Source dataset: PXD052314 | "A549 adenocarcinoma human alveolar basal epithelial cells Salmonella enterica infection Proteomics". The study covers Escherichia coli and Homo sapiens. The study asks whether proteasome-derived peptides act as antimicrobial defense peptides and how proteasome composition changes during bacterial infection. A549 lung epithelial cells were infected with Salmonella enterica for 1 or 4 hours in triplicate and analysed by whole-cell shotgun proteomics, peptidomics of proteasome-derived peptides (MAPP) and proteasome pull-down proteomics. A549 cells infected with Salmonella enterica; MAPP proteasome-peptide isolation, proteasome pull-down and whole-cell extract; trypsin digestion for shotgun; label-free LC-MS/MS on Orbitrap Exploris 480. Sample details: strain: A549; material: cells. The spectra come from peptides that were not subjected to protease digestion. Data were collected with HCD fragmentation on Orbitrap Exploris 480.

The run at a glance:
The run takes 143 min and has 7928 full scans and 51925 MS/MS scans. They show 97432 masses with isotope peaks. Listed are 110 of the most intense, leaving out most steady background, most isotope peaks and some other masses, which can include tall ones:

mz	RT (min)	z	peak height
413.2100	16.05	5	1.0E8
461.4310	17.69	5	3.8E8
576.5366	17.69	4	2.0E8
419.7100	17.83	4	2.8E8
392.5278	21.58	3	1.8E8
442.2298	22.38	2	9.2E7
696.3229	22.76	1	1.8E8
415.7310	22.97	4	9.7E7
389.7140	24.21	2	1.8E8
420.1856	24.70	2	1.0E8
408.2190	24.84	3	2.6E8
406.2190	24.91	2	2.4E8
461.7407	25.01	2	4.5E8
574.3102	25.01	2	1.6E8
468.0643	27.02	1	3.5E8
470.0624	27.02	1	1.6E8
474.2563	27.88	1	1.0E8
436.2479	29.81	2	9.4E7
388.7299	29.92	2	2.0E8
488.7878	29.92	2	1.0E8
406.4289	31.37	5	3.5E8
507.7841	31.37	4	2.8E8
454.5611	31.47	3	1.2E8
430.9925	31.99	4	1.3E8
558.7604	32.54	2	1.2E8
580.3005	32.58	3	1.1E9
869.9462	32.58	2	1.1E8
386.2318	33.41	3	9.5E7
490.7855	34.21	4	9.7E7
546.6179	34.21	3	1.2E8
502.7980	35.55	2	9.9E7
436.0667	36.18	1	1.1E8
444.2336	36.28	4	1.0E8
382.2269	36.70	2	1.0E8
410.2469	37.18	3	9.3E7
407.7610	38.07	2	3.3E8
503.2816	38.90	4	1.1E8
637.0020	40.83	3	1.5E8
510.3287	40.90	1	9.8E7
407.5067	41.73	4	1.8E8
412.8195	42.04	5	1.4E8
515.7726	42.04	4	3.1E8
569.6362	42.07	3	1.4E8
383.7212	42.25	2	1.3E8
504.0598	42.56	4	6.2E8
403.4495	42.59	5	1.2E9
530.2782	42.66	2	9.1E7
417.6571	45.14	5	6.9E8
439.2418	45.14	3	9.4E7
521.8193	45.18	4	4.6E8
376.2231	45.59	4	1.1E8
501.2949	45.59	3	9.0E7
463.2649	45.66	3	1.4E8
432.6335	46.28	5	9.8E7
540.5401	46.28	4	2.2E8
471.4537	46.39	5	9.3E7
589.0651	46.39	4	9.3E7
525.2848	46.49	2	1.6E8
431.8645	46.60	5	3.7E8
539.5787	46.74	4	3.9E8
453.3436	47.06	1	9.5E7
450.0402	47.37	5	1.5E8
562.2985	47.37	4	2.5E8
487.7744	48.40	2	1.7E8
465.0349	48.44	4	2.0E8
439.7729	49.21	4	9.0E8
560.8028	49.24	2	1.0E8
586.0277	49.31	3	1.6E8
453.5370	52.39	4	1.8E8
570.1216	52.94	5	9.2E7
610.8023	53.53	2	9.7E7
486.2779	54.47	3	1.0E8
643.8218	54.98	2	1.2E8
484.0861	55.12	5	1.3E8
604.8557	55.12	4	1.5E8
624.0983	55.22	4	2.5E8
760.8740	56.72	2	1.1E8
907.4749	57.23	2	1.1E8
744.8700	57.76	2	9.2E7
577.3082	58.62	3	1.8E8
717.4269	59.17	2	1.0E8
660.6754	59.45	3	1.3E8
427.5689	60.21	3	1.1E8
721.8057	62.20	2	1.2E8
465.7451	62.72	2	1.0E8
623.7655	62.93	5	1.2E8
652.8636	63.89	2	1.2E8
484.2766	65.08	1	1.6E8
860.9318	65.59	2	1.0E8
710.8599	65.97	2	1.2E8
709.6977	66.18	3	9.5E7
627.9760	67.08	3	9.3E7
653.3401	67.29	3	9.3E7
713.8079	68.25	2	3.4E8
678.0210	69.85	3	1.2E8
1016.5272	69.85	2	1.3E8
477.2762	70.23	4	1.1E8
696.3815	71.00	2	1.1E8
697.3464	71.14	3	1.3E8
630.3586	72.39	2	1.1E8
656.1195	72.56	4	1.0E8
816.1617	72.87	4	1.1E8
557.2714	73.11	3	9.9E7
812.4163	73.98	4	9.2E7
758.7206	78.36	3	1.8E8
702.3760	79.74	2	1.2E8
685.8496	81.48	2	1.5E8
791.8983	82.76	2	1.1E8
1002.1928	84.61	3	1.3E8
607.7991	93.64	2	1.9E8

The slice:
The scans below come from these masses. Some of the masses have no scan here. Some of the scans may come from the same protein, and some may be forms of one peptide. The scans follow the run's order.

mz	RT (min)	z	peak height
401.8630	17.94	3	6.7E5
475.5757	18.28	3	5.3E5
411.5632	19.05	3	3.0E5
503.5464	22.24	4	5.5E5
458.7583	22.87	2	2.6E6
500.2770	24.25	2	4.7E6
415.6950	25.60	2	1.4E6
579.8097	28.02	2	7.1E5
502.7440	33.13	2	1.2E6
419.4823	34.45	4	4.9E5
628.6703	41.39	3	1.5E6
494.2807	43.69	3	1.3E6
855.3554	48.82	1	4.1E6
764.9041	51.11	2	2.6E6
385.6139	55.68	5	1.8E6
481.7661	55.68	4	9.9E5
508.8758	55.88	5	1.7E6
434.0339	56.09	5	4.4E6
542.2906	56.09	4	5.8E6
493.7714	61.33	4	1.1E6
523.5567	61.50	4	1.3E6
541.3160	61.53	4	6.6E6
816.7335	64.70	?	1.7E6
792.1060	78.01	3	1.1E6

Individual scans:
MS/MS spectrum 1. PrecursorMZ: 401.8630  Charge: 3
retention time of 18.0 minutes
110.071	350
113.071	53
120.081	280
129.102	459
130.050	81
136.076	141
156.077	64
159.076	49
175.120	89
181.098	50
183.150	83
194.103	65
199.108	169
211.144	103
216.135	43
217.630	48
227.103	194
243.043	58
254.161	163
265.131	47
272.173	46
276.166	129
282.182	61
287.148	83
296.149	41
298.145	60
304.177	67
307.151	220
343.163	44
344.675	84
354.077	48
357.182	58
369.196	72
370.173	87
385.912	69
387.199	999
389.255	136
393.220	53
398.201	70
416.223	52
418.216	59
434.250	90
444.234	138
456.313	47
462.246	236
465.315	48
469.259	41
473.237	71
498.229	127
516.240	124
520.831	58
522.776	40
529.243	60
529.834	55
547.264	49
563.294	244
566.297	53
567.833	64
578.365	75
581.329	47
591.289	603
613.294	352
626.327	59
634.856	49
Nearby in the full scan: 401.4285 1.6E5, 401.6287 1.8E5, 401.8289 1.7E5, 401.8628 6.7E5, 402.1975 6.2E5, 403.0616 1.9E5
Labelled peaks: 387.199 y3 | 591.289 b5 | 613.294 y5 | 120.081 imm F | 563.294 a5 | 462.246 b4 | 307.151 y5^2+ | 227.103 int EP | 199.108 int EP-CO | 254.161 int PR | 444.234 b4-H2O | 498.229 y4-H2O | 516.240 y4 | 434.250 a4 | 370.173 y3-NH3 | 344.675 b6^2+ | 287.148 b2-NH3 | 304.177 b2 | 194.103 y3^2+ | 298.145 y5-H2O^2+ | 159.076 int GT | 296.149 b5^2+
Match: FRGTEPEPRD
P(correct): 99%

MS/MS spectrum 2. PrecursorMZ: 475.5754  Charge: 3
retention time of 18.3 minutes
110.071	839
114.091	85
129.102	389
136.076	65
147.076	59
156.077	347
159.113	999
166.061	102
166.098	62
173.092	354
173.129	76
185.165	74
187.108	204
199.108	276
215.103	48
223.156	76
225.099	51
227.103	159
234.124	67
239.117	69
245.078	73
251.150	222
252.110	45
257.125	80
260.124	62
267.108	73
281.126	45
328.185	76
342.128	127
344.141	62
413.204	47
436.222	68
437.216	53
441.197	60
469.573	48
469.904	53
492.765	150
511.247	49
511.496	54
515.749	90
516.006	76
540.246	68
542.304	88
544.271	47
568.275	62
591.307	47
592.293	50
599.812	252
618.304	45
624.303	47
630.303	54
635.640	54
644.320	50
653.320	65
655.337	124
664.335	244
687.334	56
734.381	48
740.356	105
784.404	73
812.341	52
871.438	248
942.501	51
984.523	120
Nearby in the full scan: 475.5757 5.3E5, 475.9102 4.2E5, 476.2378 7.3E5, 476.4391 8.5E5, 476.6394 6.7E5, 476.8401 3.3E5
Labelled peaks: 110.071 imm H | 156.077 y1 | 199.108 a2 | 599.812 y11^2+ | 871.438 y8 | 664.335 y12^2+ | 187.108 int DV-CO | 227.103 b2 | 492.765 y9^2+ | 342.128 b3 | 984.523 y9 | 542.304 y10^2+ | 257.125 y2 | 328.185 y6^2+ | 245.078 int ED | 784.404 y7 | 239.117 y2-H2O | 436.222 y8^2+ | 441.197 b4 | 469.904 precursor-NH3^3+ | 469.573 precursor-H2O^3+ | 215.103 int DV | 413.204 a4
Match: PEDVISEGRGKTH
P(correct): 99%

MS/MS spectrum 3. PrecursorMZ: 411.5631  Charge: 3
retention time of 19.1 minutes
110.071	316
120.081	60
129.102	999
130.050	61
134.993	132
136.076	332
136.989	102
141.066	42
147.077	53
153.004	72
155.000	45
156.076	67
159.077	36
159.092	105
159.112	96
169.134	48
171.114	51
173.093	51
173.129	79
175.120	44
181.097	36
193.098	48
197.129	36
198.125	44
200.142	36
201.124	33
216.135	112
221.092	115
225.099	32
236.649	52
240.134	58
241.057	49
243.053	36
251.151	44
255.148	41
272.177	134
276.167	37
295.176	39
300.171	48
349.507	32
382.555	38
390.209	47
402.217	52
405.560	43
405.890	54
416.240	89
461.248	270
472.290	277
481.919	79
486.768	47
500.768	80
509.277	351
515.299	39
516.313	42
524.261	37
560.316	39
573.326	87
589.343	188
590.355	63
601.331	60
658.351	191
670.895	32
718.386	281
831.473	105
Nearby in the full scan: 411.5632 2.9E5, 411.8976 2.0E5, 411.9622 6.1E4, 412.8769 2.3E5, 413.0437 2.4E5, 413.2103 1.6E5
Labelled peaks: 509.277 y8^2+ | 718.386 y6 | 461.248 y4 | 589.343 y5 | 216.135 b2 | 159.092 imm W | 831.473 y7 | 416.240 y7^2+ | 573.326 y9^2+ | 500.768 y8-NH3^2+ | 130.050 y1-NH3 | 405.890 precursor-NH3^3+ | 147.077 y1 | 402.217 b3 | 193.098 b3-NH3^2+ | 390.209 y3 | 198.125 b2-H2O | 405.560 precursor-H2O^3+ | 295.176 y5^2+ | 515.299 b4 | 382.555 y9^3+
Match: SKWLEKARSQ
P(correct): 99%

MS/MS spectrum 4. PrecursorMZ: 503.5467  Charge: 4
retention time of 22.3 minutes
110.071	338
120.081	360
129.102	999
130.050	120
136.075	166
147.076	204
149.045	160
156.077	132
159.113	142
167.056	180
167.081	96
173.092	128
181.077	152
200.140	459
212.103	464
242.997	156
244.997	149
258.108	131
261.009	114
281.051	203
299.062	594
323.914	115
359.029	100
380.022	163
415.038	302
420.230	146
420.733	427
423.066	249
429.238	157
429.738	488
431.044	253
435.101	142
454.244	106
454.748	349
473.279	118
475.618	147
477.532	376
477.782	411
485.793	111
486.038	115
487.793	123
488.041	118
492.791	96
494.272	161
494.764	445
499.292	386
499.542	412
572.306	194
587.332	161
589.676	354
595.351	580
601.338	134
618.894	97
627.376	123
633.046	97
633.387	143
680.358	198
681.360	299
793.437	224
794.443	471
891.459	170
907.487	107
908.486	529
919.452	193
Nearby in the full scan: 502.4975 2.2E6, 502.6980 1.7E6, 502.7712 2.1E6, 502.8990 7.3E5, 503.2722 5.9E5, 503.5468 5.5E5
Labelled peaks: none
Match: none found

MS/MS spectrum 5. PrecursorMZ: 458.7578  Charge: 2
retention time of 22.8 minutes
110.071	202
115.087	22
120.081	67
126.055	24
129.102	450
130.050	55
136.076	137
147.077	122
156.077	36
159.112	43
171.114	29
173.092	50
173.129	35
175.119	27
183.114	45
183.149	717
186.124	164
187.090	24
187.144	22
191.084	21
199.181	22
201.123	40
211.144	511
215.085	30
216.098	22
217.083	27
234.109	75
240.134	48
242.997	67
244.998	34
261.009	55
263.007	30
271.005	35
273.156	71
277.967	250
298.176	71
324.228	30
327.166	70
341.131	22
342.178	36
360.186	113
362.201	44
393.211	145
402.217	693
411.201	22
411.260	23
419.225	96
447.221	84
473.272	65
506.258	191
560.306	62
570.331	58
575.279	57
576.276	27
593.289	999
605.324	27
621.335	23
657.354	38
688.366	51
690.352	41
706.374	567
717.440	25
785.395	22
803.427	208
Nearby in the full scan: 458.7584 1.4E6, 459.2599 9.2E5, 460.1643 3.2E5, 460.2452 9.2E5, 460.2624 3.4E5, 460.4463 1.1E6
Labelled peaks: 593.289 y6 | 183.149 a2 | 402.217 y8^2+ | 706.374 y7 | 211.144 b2 | 803.427 y8 | 506.258 y5 | 186.124 int GK | 393.211 y8-H2O^2+ | 147.077 y1 | 360.186 int SSGK | 419.225 y4 | 234.109 y2 | 273.156 int SGK | 298.176 int PLS | 575.279 y6-H2O | 130.050 y1-NH3 | 688.366 y7-H2O | 183.114 int LS-H2O | 362.201 y3 | 201.123 int LS | 173.129 int LS-CO | 324.228 b3 | 217.083 y2-NH3 | 411.260 b4 | 216.098 y2-H2O
Match: LPLSSGKSQ
P(correct): 99%

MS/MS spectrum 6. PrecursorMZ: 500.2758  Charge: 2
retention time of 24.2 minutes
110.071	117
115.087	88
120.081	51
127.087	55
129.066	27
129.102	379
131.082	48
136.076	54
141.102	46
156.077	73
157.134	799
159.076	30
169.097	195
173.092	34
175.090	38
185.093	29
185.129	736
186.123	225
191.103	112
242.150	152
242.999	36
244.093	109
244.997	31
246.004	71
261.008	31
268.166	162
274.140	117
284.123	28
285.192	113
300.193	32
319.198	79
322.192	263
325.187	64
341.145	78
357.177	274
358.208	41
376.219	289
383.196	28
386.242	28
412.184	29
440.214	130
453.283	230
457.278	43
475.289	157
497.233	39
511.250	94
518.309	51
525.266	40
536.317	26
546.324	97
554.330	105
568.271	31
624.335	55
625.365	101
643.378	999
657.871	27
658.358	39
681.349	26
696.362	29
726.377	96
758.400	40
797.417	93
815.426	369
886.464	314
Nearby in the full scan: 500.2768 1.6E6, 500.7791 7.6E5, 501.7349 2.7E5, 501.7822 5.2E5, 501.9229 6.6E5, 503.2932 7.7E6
Labelled peaks: 643.378 y7 | 157.134 a2 | 185.129 b2 | 815.426 y9 | 886.464 y10 | 376.219 y4 | 357.177 b4 | 322.192 y7^2+ | 453.283 int PAVGK | 186.123 int GK | 169.097 int PA | 268.166 int PAV | 475.289 y5 | 242.150 b3 | 285.192 int VGK | 191.103 y2 | 244.093 int AGD | 554.330 int PAVGKT | 625.365 y7-H2O | 546.324 y6 | 797.417 y9-H2O | 319.198 y3 | 341.145 int AGDP | 325.187 int PAVG | 624.335 b7 | 141.102 int PA-CO | 457.278 y5-H2O | 358.208 y4-H2O | 758.400 y8 | 525.266 b6 | 173.092 y2-H2O | 284.123 int DPA | 386.242 int VGKT | 383.196 int DPAV | 129.066 int AG
Match: LAGDPAVGKTA
P(correct): 99%

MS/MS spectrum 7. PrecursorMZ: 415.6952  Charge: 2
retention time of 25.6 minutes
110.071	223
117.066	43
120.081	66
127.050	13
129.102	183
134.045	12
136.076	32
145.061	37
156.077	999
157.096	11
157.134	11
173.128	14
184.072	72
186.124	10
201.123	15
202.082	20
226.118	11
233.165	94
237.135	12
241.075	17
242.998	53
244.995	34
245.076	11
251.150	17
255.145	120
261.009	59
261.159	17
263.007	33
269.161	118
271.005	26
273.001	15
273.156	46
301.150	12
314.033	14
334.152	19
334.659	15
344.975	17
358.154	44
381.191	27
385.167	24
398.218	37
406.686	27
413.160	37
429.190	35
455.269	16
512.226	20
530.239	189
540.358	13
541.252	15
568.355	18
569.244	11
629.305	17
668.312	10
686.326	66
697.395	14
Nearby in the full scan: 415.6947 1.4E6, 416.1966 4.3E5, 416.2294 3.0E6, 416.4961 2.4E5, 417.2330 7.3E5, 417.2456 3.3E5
Labelled peaks: 110.071 imm H | 530.239 y5 | 255.145 y2 | 184.072 b3-H2O | 686.326 y7 | 273.156 a4 | 358.154 y3 | 117.066 a2 | 413.160 int TACH | 145.061 b2 | 429.190 y4 | 406.686 precursor-H2O^2+ | 512.226 y5-H2O | 202.082 b3 | 629.305 y6 | 334.659 y7-H2O^2+ | 127.050 b2-H2O | 237.135 y2-H2O | 301.150 b4 | 668.312 y7-H2O
Match: GSGVTACHV
P(correct): 99%

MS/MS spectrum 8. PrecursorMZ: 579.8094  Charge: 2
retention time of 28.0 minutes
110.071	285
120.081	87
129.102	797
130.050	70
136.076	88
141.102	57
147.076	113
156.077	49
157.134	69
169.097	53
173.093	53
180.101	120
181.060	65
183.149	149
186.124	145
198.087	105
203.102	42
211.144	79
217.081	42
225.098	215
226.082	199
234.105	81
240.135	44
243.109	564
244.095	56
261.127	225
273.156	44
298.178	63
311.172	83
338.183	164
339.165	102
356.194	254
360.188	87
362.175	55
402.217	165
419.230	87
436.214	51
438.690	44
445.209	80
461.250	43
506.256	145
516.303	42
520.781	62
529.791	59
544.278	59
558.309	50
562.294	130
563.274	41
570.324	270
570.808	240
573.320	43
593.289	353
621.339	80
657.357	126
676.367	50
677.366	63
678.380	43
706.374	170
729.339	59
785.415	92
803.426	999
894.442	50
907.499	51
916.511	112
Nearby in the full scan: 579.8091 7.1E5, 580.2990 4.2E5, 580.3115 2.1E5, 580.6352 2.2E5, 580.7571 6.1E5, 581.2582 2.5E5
Compared with scan 5, this peptide measures about 242.10 Da heavier. Shared peaks include scan 5's y1, y2, y4, y5, y6, y7, y8 and y8^2+.
Labelled peaks: 803.426 y8 | 243.109 b2 | 593.289 y6 | 570.324 int PLSSGK | 356.194 b3 | 570.808 precursor-H2O^2+ | 225.098 b2-H2O | 226.082 b2-NH3 | 706.374 y7 | 402.217 y8^2+ | 338.183 b3-H2O | 183.149 int LP-CO | 506.256 y5 | 186.124 int GK | 147.076 y1 | 916.511 y9 | 339.165 b3-NH3 | 785.415 y8-H2O | 360.188 int SSGK | 419.230 y4 | 234.105 y2 | 211.144 int LP | 130.050 y1-NH3 | 298.178 int PLS | 907.499 b9-H2O | 273.156 int SGK | 217.081 y2-NH3
Match: QNLPLSSGKSQ
P(correct): 99%

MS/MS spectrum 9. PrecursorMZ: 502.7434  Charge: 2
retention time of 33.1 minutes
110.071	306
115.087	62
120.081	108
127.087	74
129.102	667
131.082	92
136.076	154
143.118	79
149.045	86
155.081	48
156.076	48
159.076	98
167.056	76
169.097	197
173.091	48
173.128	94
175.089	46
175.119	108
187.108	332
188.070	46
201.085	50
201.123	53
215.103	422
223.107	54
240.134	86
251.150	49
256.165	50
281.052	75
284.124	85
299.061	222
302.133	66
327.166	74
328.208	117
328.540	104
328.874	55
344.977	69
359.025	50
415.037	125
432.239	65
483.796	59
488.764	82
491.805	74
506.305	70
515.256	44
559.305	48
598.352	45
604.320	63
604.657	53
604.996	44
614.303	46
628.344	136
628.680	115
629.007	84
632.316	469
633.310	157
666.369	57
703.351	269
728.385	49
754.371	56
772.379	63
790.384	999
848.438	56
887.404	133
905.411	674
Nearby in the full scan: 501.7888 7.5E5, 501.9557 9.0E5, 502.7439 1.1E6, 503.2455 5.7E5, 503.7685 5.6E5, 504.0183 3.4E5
Labelled peaks: 790.384 y7 | 905.411 y8 | 632.316 y5 | 215.103 b2 | 187.108 a2 | 703.351 y6 | 887.404 y8-H2O | 159.076 int SA | 131.082 int SA-CO | 284.124 b3-H2O | 302.133 b3 | 432.239 y3 | 772.379 y7-H2O | 201.085 int AE | 173.091 int AE-CO | 614.303 y5-H2O
Match: VDSAEARAW
P(correct): 99%

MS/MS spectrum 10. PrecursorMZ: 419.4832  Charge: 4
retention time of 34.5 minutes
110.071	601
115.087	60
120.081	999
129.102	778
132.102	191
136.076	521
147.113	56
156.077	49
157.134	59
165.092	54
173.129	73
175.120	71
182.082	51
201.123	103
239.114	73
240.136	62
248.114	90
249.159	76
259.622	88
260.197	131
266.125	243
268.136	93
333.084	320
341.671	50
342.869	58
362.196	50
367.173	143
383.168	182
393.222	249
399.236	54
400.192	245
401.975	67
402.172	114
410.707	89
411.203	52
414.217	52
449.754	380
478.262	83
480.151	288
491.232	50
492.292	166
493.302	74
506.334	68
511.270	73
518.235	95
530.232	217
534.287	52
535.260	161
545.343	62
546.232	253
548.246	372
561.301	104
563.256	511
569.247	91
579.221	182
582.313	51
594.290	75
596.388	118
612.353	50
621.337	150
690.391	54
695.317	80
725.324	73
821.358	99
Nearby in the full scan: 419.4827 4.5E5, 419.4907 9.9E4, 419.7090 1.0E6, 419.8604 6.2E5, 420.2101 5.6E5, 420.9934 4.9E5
Labelled peaks: 120.081 imm F | 110.071 imm H | 136.076 imm Y | 393.222 y3 | 266.125 b2 | 492.292 y4 | 621.337 y5 | 248.114 b2-H2O | 478.262 b7^2+ | 414.217 b6^2+
Match: HQLYREKVEVFRA
P(correct): 99%
Likely interfering peptide: QRDYFGAHTY (3+), giving 182.082 y1 | 400.192 b3 | 548.246 y5 | 563.256 b4 | 695.317 y6

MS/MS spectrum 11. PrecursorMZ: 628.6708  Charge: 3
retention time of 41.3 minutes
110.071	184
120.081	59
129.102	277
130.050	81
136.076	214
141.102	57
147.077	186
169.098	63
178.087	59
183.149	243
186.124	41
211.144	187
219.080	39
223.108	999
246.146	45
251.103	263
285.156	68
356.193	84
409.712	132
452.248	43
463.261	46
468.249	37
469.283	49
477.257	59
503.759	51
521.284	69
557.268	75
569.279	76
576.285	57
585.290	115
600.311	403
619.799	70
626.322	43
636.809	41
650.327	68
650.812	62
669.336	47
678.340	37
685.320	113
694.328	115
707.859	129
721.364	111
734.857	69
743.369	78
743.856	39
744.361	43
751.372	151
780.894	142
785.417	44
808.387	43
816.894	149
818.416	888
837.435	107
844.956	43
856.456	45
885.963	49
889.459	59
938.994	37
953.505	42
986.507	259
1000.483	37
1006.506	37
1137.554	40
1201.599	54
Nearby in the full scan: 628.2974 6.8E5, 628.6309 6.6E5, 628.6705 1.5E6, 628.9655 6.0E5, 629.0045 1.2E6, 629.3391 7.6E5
Compared with scan 5, this peptide measures about 967.49 Da heavier. Recurring here: that scan's b2 and y1. Shifted by that mass, divided by the ion's charge: scan 5's y2 to 1201.599 (y11 here), y8^2+ to 885.963 (y17^2+ here).
Labelled peaks: 818.416 y7 | 986.507 y9 | 183.149 a2 | 211.144 b2 | 147.077 y1 | 780.894 y15^2+ | 409.712 y7^2+ | 721.364 y6 | 837.435 y16^2+ | 130.050 y1-NH3 | 521.284 y4 | 650.327 y5 | 889.459 y8 | 120.081 imm F | 1201.599 y11 | 885.963 y17^2+
Match: LPLSSGKSQPAPAEFRAQ
P(correct): 99%

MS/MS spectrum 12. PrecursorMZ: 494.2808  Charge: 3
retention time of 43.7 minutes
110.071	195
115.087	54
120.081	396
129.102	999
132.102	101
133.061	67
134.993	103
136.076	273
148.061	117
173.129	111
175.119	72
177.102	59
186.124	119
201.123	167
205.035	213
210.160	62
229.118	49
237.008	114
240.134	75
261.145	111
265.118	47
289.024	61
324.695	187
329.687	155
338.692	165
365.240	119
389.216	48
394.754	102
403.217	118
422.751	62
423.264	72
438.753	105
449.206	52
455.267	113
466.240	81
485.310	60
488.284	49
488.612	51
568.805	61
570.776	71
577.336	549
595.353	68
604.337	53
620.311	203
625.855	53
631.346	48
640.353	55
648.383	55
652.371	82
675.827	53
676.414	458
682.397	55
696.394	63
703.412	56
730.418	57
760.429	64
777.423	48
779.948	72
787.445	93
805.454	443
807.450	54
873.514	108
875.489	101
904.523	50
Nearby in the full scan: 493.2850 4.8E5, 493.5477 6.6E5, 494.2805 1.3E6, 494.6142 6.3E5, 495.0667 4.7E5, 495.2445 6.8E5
Labelled peaks: 577.336 y5 | 676.414 y6 | 805.454 y7 | 120.081 imm F | 136.076 imm Y | 338.692 b5^2+ | 329.687 b5-H2O^2+ | 403.217 b6^2+ | 787.445 y7-H2O | 696.394 b11^2+ | 604.337 b9^2+ | 449.206 b3 | 488.612 precursor-NH3^3+ | 904.523 y8 | 488.284 precursor-H2O^3+ | 631.346 b10-NH3^2+
Match: YREKVEVFRALA
P(correct): 99%

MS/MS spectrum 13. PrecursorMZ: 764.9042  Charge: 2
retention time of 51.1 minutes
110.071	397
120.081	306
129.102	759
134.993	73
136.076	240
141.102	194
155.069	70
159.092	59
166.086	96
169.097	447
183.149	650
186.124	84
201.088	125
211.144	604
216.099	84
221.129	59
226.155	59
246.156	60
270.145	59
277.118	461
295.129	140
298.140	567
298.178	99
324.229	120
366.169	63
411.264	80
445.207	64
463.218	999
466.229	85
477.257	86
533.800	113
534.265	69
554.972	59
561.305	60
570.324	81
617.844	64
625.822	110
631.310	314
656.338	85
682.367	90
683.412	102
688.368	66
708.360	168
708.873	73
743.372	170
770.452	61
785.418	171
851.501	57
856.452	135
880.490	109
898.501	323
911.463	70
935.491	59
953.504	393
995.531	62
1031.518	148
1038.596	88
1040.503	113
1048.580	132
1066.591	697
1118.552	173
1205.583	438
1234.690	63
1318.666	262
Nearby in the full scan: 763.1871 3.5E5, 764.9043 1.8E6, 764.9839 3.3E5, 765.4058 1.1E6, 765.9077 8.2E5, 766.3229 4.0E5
Against scan 11, this peptide measures about 355.20 Da lighter. Recurring here: scan 11's b2. Shifted by that mass: that scan's y4 to 166.086 (y1 here), y5 to 295.129 (y2 here), y6 to 366.169 (y3 here), y7 to 463.218 (y4 here), y9 to 631.310 (y6 here).
Labelled peaks: 463.218 y4 | 1066.591 b11 | 183.149 a2 | 211.144 b2 | 298.140 int PAE | 277.118 y2-H2O | 169.097 int PA | 1205.583 y12 | 898.501 b9 | 631.310 y6 | 120.081 imm F | 1318.666 y13 | 141.102 int PA-CO | 1118.552 y11 | 708.360 y14^2+ | 1031.518 y10 | 295.129 y2 | 1048.580 b11-H2O | 201.088 int AE | 324.229 b3 | 533.800 b11^2+ | 880.490 b9-H2O | 683.412 b7 | 298.178 int PLS | 166.086 y1 | 682.367 b14^2+ | 1038.596 a11 | 466.229 int PAPAE | 186.124 int GK | 216.099 int SQ | 570.324 int PLSSGK | 411.264 b4 | 617.844 b13^2+ | 445.207 y4-H2O | 1234.690 b13 | 366.169 y3
Match: LPLSSGKSQPAPAEF
P(correct): 99%

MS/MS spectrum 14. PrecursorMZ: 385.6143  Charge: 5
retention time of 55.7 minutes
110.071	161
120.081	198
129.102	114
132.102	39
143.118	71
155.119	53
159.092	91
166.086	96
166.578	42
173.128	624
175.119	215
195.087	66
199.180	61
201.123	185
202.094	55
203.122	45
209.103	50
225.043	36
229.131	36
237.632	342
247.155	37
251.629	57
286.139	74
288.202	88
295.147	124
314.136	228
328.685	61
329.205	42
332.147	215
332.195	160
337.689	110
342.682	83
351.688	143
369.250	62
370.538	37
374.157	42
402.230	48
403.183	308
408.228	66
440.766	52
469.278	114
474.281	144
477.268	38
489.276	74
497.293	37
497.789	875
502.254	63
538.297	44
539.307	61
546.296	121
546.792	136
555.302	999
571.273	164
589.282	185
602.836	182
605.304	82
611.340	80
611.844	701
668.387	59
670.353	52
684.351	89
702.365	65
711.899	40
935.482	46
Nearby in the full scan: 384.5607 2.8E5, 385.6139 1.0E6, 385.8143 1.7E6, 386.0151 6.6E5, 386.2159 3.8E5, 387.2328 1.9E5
Labelled peaks: 555.302 y9^2+ | 497.789 y8^2+ | 611.844 y10^2+ | 173.128 int SL-CO | 403.183 b4 | 314.136 b3-H2O | 175.119 y1 | 332.147 b3 | 201.123 int SL | 589.282 b6 | 602.836 y10-H2O^2+ | 571.273 b6-H2O | 110.071 imm H | 332.195 y8^3+ | 474.281 y3 | 351.688 b7^2+ | 546.792 y9-NH3^2+ | 295.147 b6^2+ | 469.278 y7^2+ | 159.092 imm W | 684.351 b7-H2O | 288.202 y2 | 342.682 b7-H2O^2+ | 611.340 y4 | 489.276 y8-NH3^2+ | 286.139 b6-H2O^2+ | 195.087 b2 | 408.228 b8^2+ | 702.365 b7 | 502.254 b5 | 668.387 y11^2+ | 251.629 b5^2+ | 202.094 b4^2+ | 440.766 y6^2+ | 209.103 int HA | 166.578 b3^2+ | 711.899 y12^2+ | 370.538 y9^3+ | 229.131 y3-NH3^2+
Match: GHHAVSLLDGGLRHWLR
P(correct): 99%

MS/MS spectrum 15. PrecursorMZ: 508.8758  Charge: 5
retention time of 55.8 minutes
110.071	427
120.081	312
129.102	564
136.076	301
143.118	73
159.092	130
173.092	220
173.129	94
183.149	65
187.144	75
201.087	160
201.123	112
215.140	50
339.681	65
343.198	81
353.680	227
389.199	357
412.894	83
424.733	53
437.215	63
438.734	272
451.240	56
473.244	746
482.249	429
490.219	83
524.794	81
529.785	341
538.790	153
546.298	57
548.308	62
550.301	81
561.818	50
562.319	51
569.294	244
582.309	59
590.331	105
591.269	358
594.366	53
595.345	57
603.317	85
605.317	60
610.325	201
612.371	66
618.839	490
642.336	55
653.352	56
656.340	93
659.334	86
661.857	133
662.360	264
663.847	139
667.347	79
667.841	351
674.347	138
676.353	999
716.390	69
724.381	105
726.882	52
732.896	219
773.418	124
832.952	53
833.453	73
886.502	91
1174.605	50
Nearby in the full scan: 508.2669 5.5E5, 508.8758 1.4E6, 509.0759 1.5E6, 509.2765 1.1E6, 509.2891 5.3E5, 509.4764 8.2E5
Labelled peaks: 676.353 y11^2+ | 473.244 b9-H2O^2+ | 618.839 y10^2+ | 482.249 b9^2+ | 110.071 imm H | 389.199 b7^2+ | 667.841 y11-NH3^2+ | 529.785 b10-H2O^2+ | 120.081 imm F | 438.734 b8^2+ | 569.294 b5 | 353.680 b6^2+ | 732.896 y12^2+ | 610.325 y10-NH3^2+ | 538.790 b10^2+ | 159.092 imm W | 201.123 int SL | 590.331 y9^2+ | 724.381 y12-NH3^2+ | 173.129 int SL-CO | 412.894 y10^3+ | 667.347 y11-H2O^2+ | 833.453 y14^2+ M+1 | 716.390 y5 | 451.240 y11^3+ | 832.952 y14^2+ | 562.319 y8^2+ M+1 | 561.818 y8^2+
Match: RAFGHHAVSLLDGGLRHWLRQN
P(correct): 99%

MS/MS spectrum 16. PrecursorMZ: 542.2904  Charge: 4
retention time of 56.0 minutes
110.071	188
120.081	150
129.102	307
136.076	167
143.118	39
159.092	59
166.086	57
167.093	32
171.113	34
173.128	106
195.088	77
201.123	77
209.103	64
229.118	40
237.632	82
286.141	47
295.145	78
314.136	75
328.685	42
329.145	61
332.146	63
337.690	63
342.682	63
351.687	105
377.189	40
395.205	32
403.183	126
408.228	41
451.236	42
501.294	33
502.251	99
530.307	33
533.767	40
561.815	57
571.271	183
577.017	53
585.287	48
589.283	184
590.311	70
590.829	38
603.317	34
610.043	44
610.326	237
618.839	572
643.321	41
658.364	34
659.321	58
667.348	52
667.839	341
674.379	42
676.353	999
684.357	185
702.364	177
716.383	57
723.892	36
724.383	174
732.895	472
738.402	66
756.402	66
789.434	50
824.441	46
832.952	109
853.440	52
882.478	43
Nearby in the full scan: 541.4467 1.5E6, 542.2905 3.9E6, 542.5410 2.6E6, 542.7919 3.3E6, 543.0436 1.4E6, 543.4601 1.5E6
Against scan 14, the neutral mass is about 242.10 Da heavier. The peaks in common include scan 14's b3, b4, b5, b6, b6^2+, b7, b7^2+ and b8^2+. Shifted by that mass, divided by the ion's charge: scan 14's y2 to 530.307 (y4 here), y3 to 716.383 (y5 here), y4 to 853.440 (y6 here), y6^2+ to 561.815 (y8^2+ here), y8^2+ to 618.839 (y10^2+ here).
Labelled peaks: 676.353 y11^2+ | 618.839 y10^2+ | 732.895 y12^2+ | 667.839 y11-NH3^2+ | 610.326 y10-NH3^2+ | 110.071 imm H | 684.357 b7-H2O | 589.283 b6 | 571.271 b6-H2O | 702.364 b7 | 724.383 y12-NH3^2+ | 403.183 b4 | 832.952 y14^2+ | 173.128 int SL-CO | 351.687 b7^2+ | 502.251 b5 | 295.145 b6^2+ | 195.088 b2 | 201.123 int SL | 314.136 b3-H2O | 209.103 int HA | 332.146 b3 | 342.682 b7-H2O^2+ | 159.092 imm W | 561.815 y8^2+ | 716.383 y5 | 667.348 y11-H2O^2+ | 853.440 y6 | 789.434 y13^2+ | 286.141 b6-H2O^2+ | 824.441 y14-NH3^2+ | 882.478 y15^2+ | 451.236 y11^3+ | 408.228 b8^2+ | 229.118 int LD | 143.118 int AV-CO | 723.892 y12-H2O^2+ | 171.113 int AV | 530.307 y4 | 395.205 int HAVS | 167.093 a2
Match: GHHAVSLLDGGLRHWLRQN
P(correct): 99%

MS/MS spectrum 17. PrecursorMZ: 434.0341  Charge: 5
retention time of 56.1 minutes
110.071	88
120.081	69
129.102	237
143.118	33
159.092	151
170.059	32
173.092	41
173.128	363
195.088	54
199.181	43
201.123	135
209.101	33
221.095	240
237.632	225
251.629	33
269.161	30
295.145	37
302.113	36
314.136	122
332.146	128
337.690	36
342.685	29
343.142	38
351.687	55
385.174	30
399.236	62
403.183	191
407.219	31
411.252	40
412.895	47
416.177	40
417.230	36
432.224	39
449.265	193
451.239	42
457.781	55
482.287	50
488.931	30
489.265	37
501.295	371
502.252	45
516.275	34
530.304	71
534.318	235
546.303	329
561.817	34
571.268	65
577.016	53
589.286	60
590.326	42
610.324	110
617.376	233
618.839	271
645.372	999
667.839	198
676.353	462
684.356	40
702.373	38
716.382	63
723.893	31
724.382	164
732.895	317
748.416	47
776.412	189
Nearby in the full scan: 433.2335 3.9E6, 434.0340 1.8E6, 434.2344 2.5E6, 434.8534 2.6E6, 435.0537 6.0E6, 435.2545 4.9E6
Same neutral mass as scan 16, at another charge and at about the same time. Recurring here: that scan's b7^2+, y4, y5, y8^2+, y10^2+, y11^2+, y11^3+ and y12^2+.
Labelled peaks: 676.353 y11^2+ | 732.895 y12^2+ | 618.839 y10^2+ | 667.839 y11-NH3^2+ | 403.183 b4 | 724.382 y12-NH3^2+ | 159.092 imm W | 332.146 b3 | 314.136 b3-H2O | 610.324 y10-NH3^2+ | 110.071 imm H | 530.304 y4 | 571.268 b6-H2O | 716.382 y5 | 589.286 b6 | 351.687 b7^2+ | 195.088 b2 | 412.895 y10^3+ | 502.252 b5 | 451.239 y11^3+ | 590.326 y9^2+ | 684.356 b7-H2O | 702.373 b7 | 295.145 b6^2+ | 489.265 y12^3+ M+1 | 561.817 y8^2+ | 251.629 b5^2+ | 723.893 y12-H2O^2+ | 385.174 b4-H2O | 488.931 y12^3+ | 342.685 b7-H2O^2+
Match: GHHAVSLLDGGLRHWLRQN
P(correct): 99%

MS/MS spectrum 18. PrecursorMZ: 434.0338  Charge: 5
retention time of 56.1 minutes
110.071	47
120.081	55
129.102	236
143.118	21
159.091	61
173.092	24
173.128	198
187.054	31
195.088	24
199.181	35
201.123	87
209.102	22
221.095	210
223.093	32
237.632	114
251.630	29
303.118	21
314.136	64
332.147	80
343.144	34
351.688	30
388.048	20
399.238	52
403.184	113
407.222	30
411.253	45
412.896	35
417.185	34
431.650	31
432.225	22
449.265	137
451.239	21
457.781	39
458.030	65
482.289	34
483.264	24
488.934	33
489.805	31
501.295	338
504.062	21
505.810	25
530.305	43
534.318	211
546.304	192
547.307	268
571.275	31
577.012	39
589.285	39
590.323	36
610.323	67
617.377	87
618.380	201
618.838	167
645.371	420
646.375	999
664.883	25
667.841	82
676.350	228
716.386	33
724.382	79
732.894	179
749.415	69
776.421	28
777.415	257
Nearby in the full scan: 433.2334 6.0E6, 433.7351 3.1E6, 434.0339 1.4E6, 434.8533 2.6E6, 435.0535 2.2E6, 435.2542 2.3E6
The same neutral mass as scan 16, in a different charge state and at about the same time. Recurring here: scan 16's b6, b7^2+, y4, y5, y10^2+, y11^2+, y11^3+ and y12^2+.
Labelled peaks: 676.350 y11^2+ | 732.894 y12^2+ | 618.838 y10^2+ | 403.184 b4 | 667.841 y11-NH3^2+ | 332.147 b3 | 724.382 y12-NH3^2+ | 610.323 y10-NH3^2+ | 314.136 b3-H2O | 159.091 imm W | 110.071 imm H | 530.305 y4 | 589.285 b6 | 590.323 y9^2+ | 412.896 y10^3+ | 716.386 y5 | 488.934 y12^3+ | 571.275 b6-H2O | 351.688 b7^2+ | 251.630 b5^2+ | 195.088 b2 | 451.239 y11^3+
Match: GHHAVSLLDGGLRHWLRQN
P(correct): 99%

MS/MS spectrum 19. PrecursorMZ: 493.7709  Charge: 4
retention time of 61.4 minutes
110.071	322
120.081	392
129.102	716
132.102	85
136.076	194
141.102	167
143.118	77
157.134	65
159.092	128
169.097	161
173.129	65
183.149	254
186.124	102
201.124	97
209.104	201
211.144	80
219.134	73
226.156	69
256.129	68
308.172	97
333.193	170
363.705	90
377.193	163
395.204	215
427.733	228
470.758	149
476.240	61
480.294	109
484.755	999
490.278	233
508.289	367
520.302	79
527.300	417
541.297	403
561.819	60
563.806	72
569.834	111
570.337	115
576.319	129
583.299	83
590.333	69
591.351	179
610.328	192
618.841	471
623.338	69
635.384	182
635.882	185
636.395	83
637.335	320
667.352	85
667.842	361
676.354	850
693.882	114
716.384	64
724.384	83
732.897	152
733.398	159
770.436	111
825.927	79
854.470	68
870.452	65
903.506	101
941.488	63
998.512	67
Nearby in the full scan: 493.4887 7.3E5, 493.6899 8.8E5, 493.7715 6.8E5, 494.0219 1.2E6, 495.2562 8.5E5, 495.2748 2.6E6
Compared with scan 16, the neutral mass is about 194.08 Da lighter. Shared peaks include scan 16's y5, y8^2+, y10^2+, y11^2+ and y12^2+. Moved by the same mass: that scan's b4 to 209.104 (b2 here), b5 to 308.172 (b3 here), b6 to 395.204 (b4 here), b7 to 508.289 (b5 here).
Labelled peaks: 676.354 y11^2+ | 618.841 y10^2+ | 508.289 b5 | 667.842 y11-NH3^2+ | 110.071 imm H | 490.278 b5-H2O | 395.204 b4 | 209.104 b2 | 610.328 y10-NH3^2+ | 377.193 b4-H2O | 733.398 y12^2+ M+1 | 732.897 y12^2+ | 159.092 imm W | 480.294 a5 | 308.172 b3 | 667.352 y11-H2O^2+ | 724.384 y12-NH3^2+ | 590.333 y9^2+ | 716.384 y5 | 561.819 y8^2+
Match: HAVSLLDGGLRHWLRQN
P(correct): 99%

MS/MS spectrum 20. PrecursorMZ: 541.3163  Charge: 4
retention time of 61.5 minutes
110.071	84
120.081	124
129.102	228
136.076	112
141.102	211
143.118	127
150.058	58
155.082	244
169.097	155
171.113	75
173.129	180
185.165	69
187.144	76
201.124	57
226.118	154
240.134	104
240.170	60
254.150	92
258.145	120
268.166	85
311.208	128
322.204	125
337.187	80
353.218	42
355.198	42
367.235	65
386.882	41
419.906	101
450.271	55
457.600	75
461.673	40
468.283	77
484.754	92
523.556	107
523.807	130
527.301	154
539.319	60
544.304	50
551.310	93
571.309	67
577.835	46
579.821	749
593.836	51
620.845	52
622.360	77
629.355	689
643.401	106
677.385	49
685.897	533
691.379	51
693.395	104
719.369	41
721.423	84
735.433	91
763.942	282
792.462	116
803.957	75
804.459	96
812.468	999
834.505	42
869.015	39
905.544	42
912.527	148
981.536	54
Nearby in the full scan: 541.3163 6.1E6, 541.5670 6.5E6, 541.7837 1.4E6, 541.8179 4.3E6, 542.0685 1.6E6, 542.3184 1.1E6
Labelled peaks: 812.468 y16^2+ | 579.821 y11^2+ | 629.355 y12^2+ | 685.897 y13^2+ | 763.942 y15^2+ | 155.082 int PG | 141.102 a2 | 173.129 int IS-CO | 169.097 b2 | 226.118 b3 | 912.527 y18^2+ | 523.807 y21^4+ M+1 | 143.118 int GI-CO | 322.204 y6^2+ | 258.145 int GIS | 792.462 b9 | 523.556 y21^4+ | 643.401 y6 | 240.134 int GIS-H2O | 693.395 b8 | 419.906 y12^3+ | 804.459 y16-NH3^2+ M+1 | 551.310 y10^2+ | 254.150 int PGV | 735.433 y14^2+ | 268.166 int PGI | 721.423 precursor^3+ | 468.283 int PGISL | 171.113 int GI | 457.600 y13^3+ | 803.957 y16-NH3^2+ | 571.309 y11-NH3^2+ | 367.235 int LPGV | 539.319 b6 | 201.124 int IS | 620.845 y12-NH3^2+ | 677.385 y13-NH3^2+ | 355.198 int PGIS | 905.544 b10 | 386.882 y11^3+ | 869.015 y17^2+
Match: APGISLPGVLVGNKTDLAGRRA
P(correct): 99%

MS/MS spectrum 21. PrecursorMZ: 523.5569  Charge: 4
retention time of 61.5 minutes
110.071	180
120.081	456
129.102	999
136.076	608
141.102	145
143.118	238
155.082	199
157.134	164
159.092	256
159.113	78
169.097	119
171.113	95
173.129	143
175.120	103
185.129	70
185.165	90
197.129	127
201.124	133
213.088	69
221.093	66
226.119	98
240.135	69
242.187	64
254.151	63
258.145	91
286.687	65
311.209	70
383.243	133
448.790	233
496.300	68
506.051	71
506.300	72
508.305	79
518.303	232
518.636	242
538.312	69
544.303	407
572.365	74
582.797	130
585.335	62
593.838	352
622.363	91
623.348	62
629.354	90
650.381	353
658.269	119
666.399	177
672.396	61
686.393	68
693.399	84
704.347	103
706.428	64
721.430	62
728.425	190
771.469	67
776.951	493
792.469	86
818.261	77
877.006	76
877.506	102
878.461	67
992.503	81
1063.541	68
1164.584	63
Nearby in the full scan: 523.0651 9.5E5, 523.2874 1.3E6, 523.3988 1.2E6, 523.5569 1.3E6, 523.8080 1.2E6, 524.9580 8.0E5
Against scan 20, the neutral mass is about 71.04 Da lighter. Recurring here: that scan's b2, b3, b8 and b9. Shifted by that mass, divided by the ion's charge: scan 20's y6 to 572.365 (y5 here), y6^2+ to 286.687 (y5^2+ here), y11^2+ to 544.303 (y10^2+ here), y12^2+ to 593.838 (y11^2+ here), y13^2+ to 650.381 (y12^2+ here).
Labelled peaks: 776.951 y15^2+ | 544.303 y10^2+ | 650.381 y12^2+ | 593.838 y11^2+ | 518.636 y15^3+ M+1 | 518.303 y15^3+ | 728.425 y14^2+ | 141.102 a2 | 169.097 b2 | 175.120 y1 | 877.506 y17^2+ M+1 | 226.119 b3 | 258.145 int GIS | 792.469 b9 | 693.399 b8 | 877.006 y17^2+ | 572.365 y5 | 240.135 int GIS-H2O | 286.687 y5^2+ | 254.151 int PGV
Match: APGISLPGVLVGNKTDLAGRR
P(correct): 99%

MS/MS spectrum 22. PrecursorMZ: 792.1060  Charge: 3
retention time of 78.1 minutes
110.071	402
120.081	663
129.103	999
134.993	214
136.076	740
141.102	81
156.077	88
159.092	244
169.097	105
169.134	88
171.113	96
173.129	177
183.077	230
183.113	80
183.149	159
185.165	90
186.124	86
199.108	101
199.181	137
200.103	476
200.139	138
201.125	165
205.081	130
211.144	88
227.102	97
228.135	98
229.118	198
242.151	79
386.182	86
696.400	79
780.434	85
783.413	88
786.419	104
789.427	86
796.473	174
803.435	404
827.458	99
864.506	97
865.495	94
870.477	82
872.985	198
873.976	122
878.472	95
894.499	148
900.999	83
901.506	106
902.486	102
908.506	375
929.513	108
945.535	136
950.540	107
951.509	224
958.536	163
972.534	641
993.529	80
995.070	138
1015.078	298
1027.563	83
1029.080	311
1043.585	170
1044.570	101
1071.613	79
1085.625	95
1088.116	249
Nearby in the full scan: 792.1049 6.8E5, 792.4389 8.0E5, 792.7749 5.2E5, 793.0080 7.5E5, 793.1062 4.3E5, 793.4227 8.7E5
Labelled peaks: 972.534 b18^2+ | 200.103 b2 | 803.435 b15^2+ | 908.506 b17^2+ | 1029.080 b19^2+ | 1088.116 y20^2+ | 159.092 imm W | 183.077 b2-NH3 | 995.070 y19^2+ | 945.535 y18^2+ | 205.081 y2 | 901.506 y17-NH3^2+ | 1085.625 b20^2+ | 386.182 b3 | 900.999 y17-H2O^2+
Match: AQWVAEALRAPRAGQPLQLLDA
P(correct): 90%

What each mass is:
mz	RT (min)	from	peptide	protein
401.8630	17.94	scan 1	FRGTEPEPRD	MPST
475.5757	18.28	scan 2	PEDVISEGRGKTH	MPST
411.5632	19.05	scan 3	SKWLEKARSQ	IFT27
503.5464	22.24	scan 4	unassigned	-
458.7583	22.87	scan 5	LPLSSGKSQ	MPST
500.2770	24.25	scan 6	LAGDPAVGKTA	IFT27
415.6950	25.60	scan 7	GSGVTACHV	MPST
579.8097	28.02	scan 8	QNLPLSSGKSQ	MPST
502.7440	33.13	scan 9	VDSAEARAW	IFT27
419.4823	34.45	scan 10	HQLYREKVEVFRA	IFT27
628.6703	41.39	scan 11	LPLSSGKSQPAPAEFRAQ	MPST
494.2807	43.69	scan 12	YREKVEVFRALA	IFT27
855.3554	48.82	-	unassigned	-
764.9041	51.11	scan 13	LPLSSGKSQPAPAEF	MPST
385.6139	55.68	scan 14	GHHAVSLLDGGLRHWLR	MPST
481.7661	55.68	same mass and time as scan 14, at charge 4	GHHAVSLLDGGLRHWLR	MPST
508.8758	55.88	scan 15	RAFGHHAVSLLDGGLRHWLRQN	MPST
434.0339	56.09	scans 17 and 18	GHHAVSLLDGGLRHWLRQN	MPST
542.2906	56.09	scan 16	GHHAVSLLDGGLRHWLRQN	MPST
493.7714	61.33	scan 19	HAVSLLDGGLRHWLRQN	MPST
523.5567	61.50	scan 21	APGISLPGVLVGNKTDLAGRR	IFT27
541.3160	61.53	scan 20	APGISLPGVLVGNKTDLAGRRA	IFT27
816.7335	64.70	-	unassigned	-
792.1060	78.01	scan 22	AQWVAEALRAPRAGQPLQLLDA	MPST

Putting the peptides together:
- Scans 1, 2, 5, 7, 8, 11, 13, 14, 15, 16, 17, 18, 19 and 22: 12 peptides of 3-mercaptopyruvate sulfurtransferase (MPST, P25325). These scans cover residues 13-34, 118-157, 189-198, 249-257 and 285-297 of its 297 residues.
- Scans 3, 6, 9, 10, 12, 20 and 21: 7 peptides of Intraflagellar transport protein 27 homolog (IFT27, Q9BW83). These scans cover residues 10-20, 101-141 and 172-186 of its 186 residues.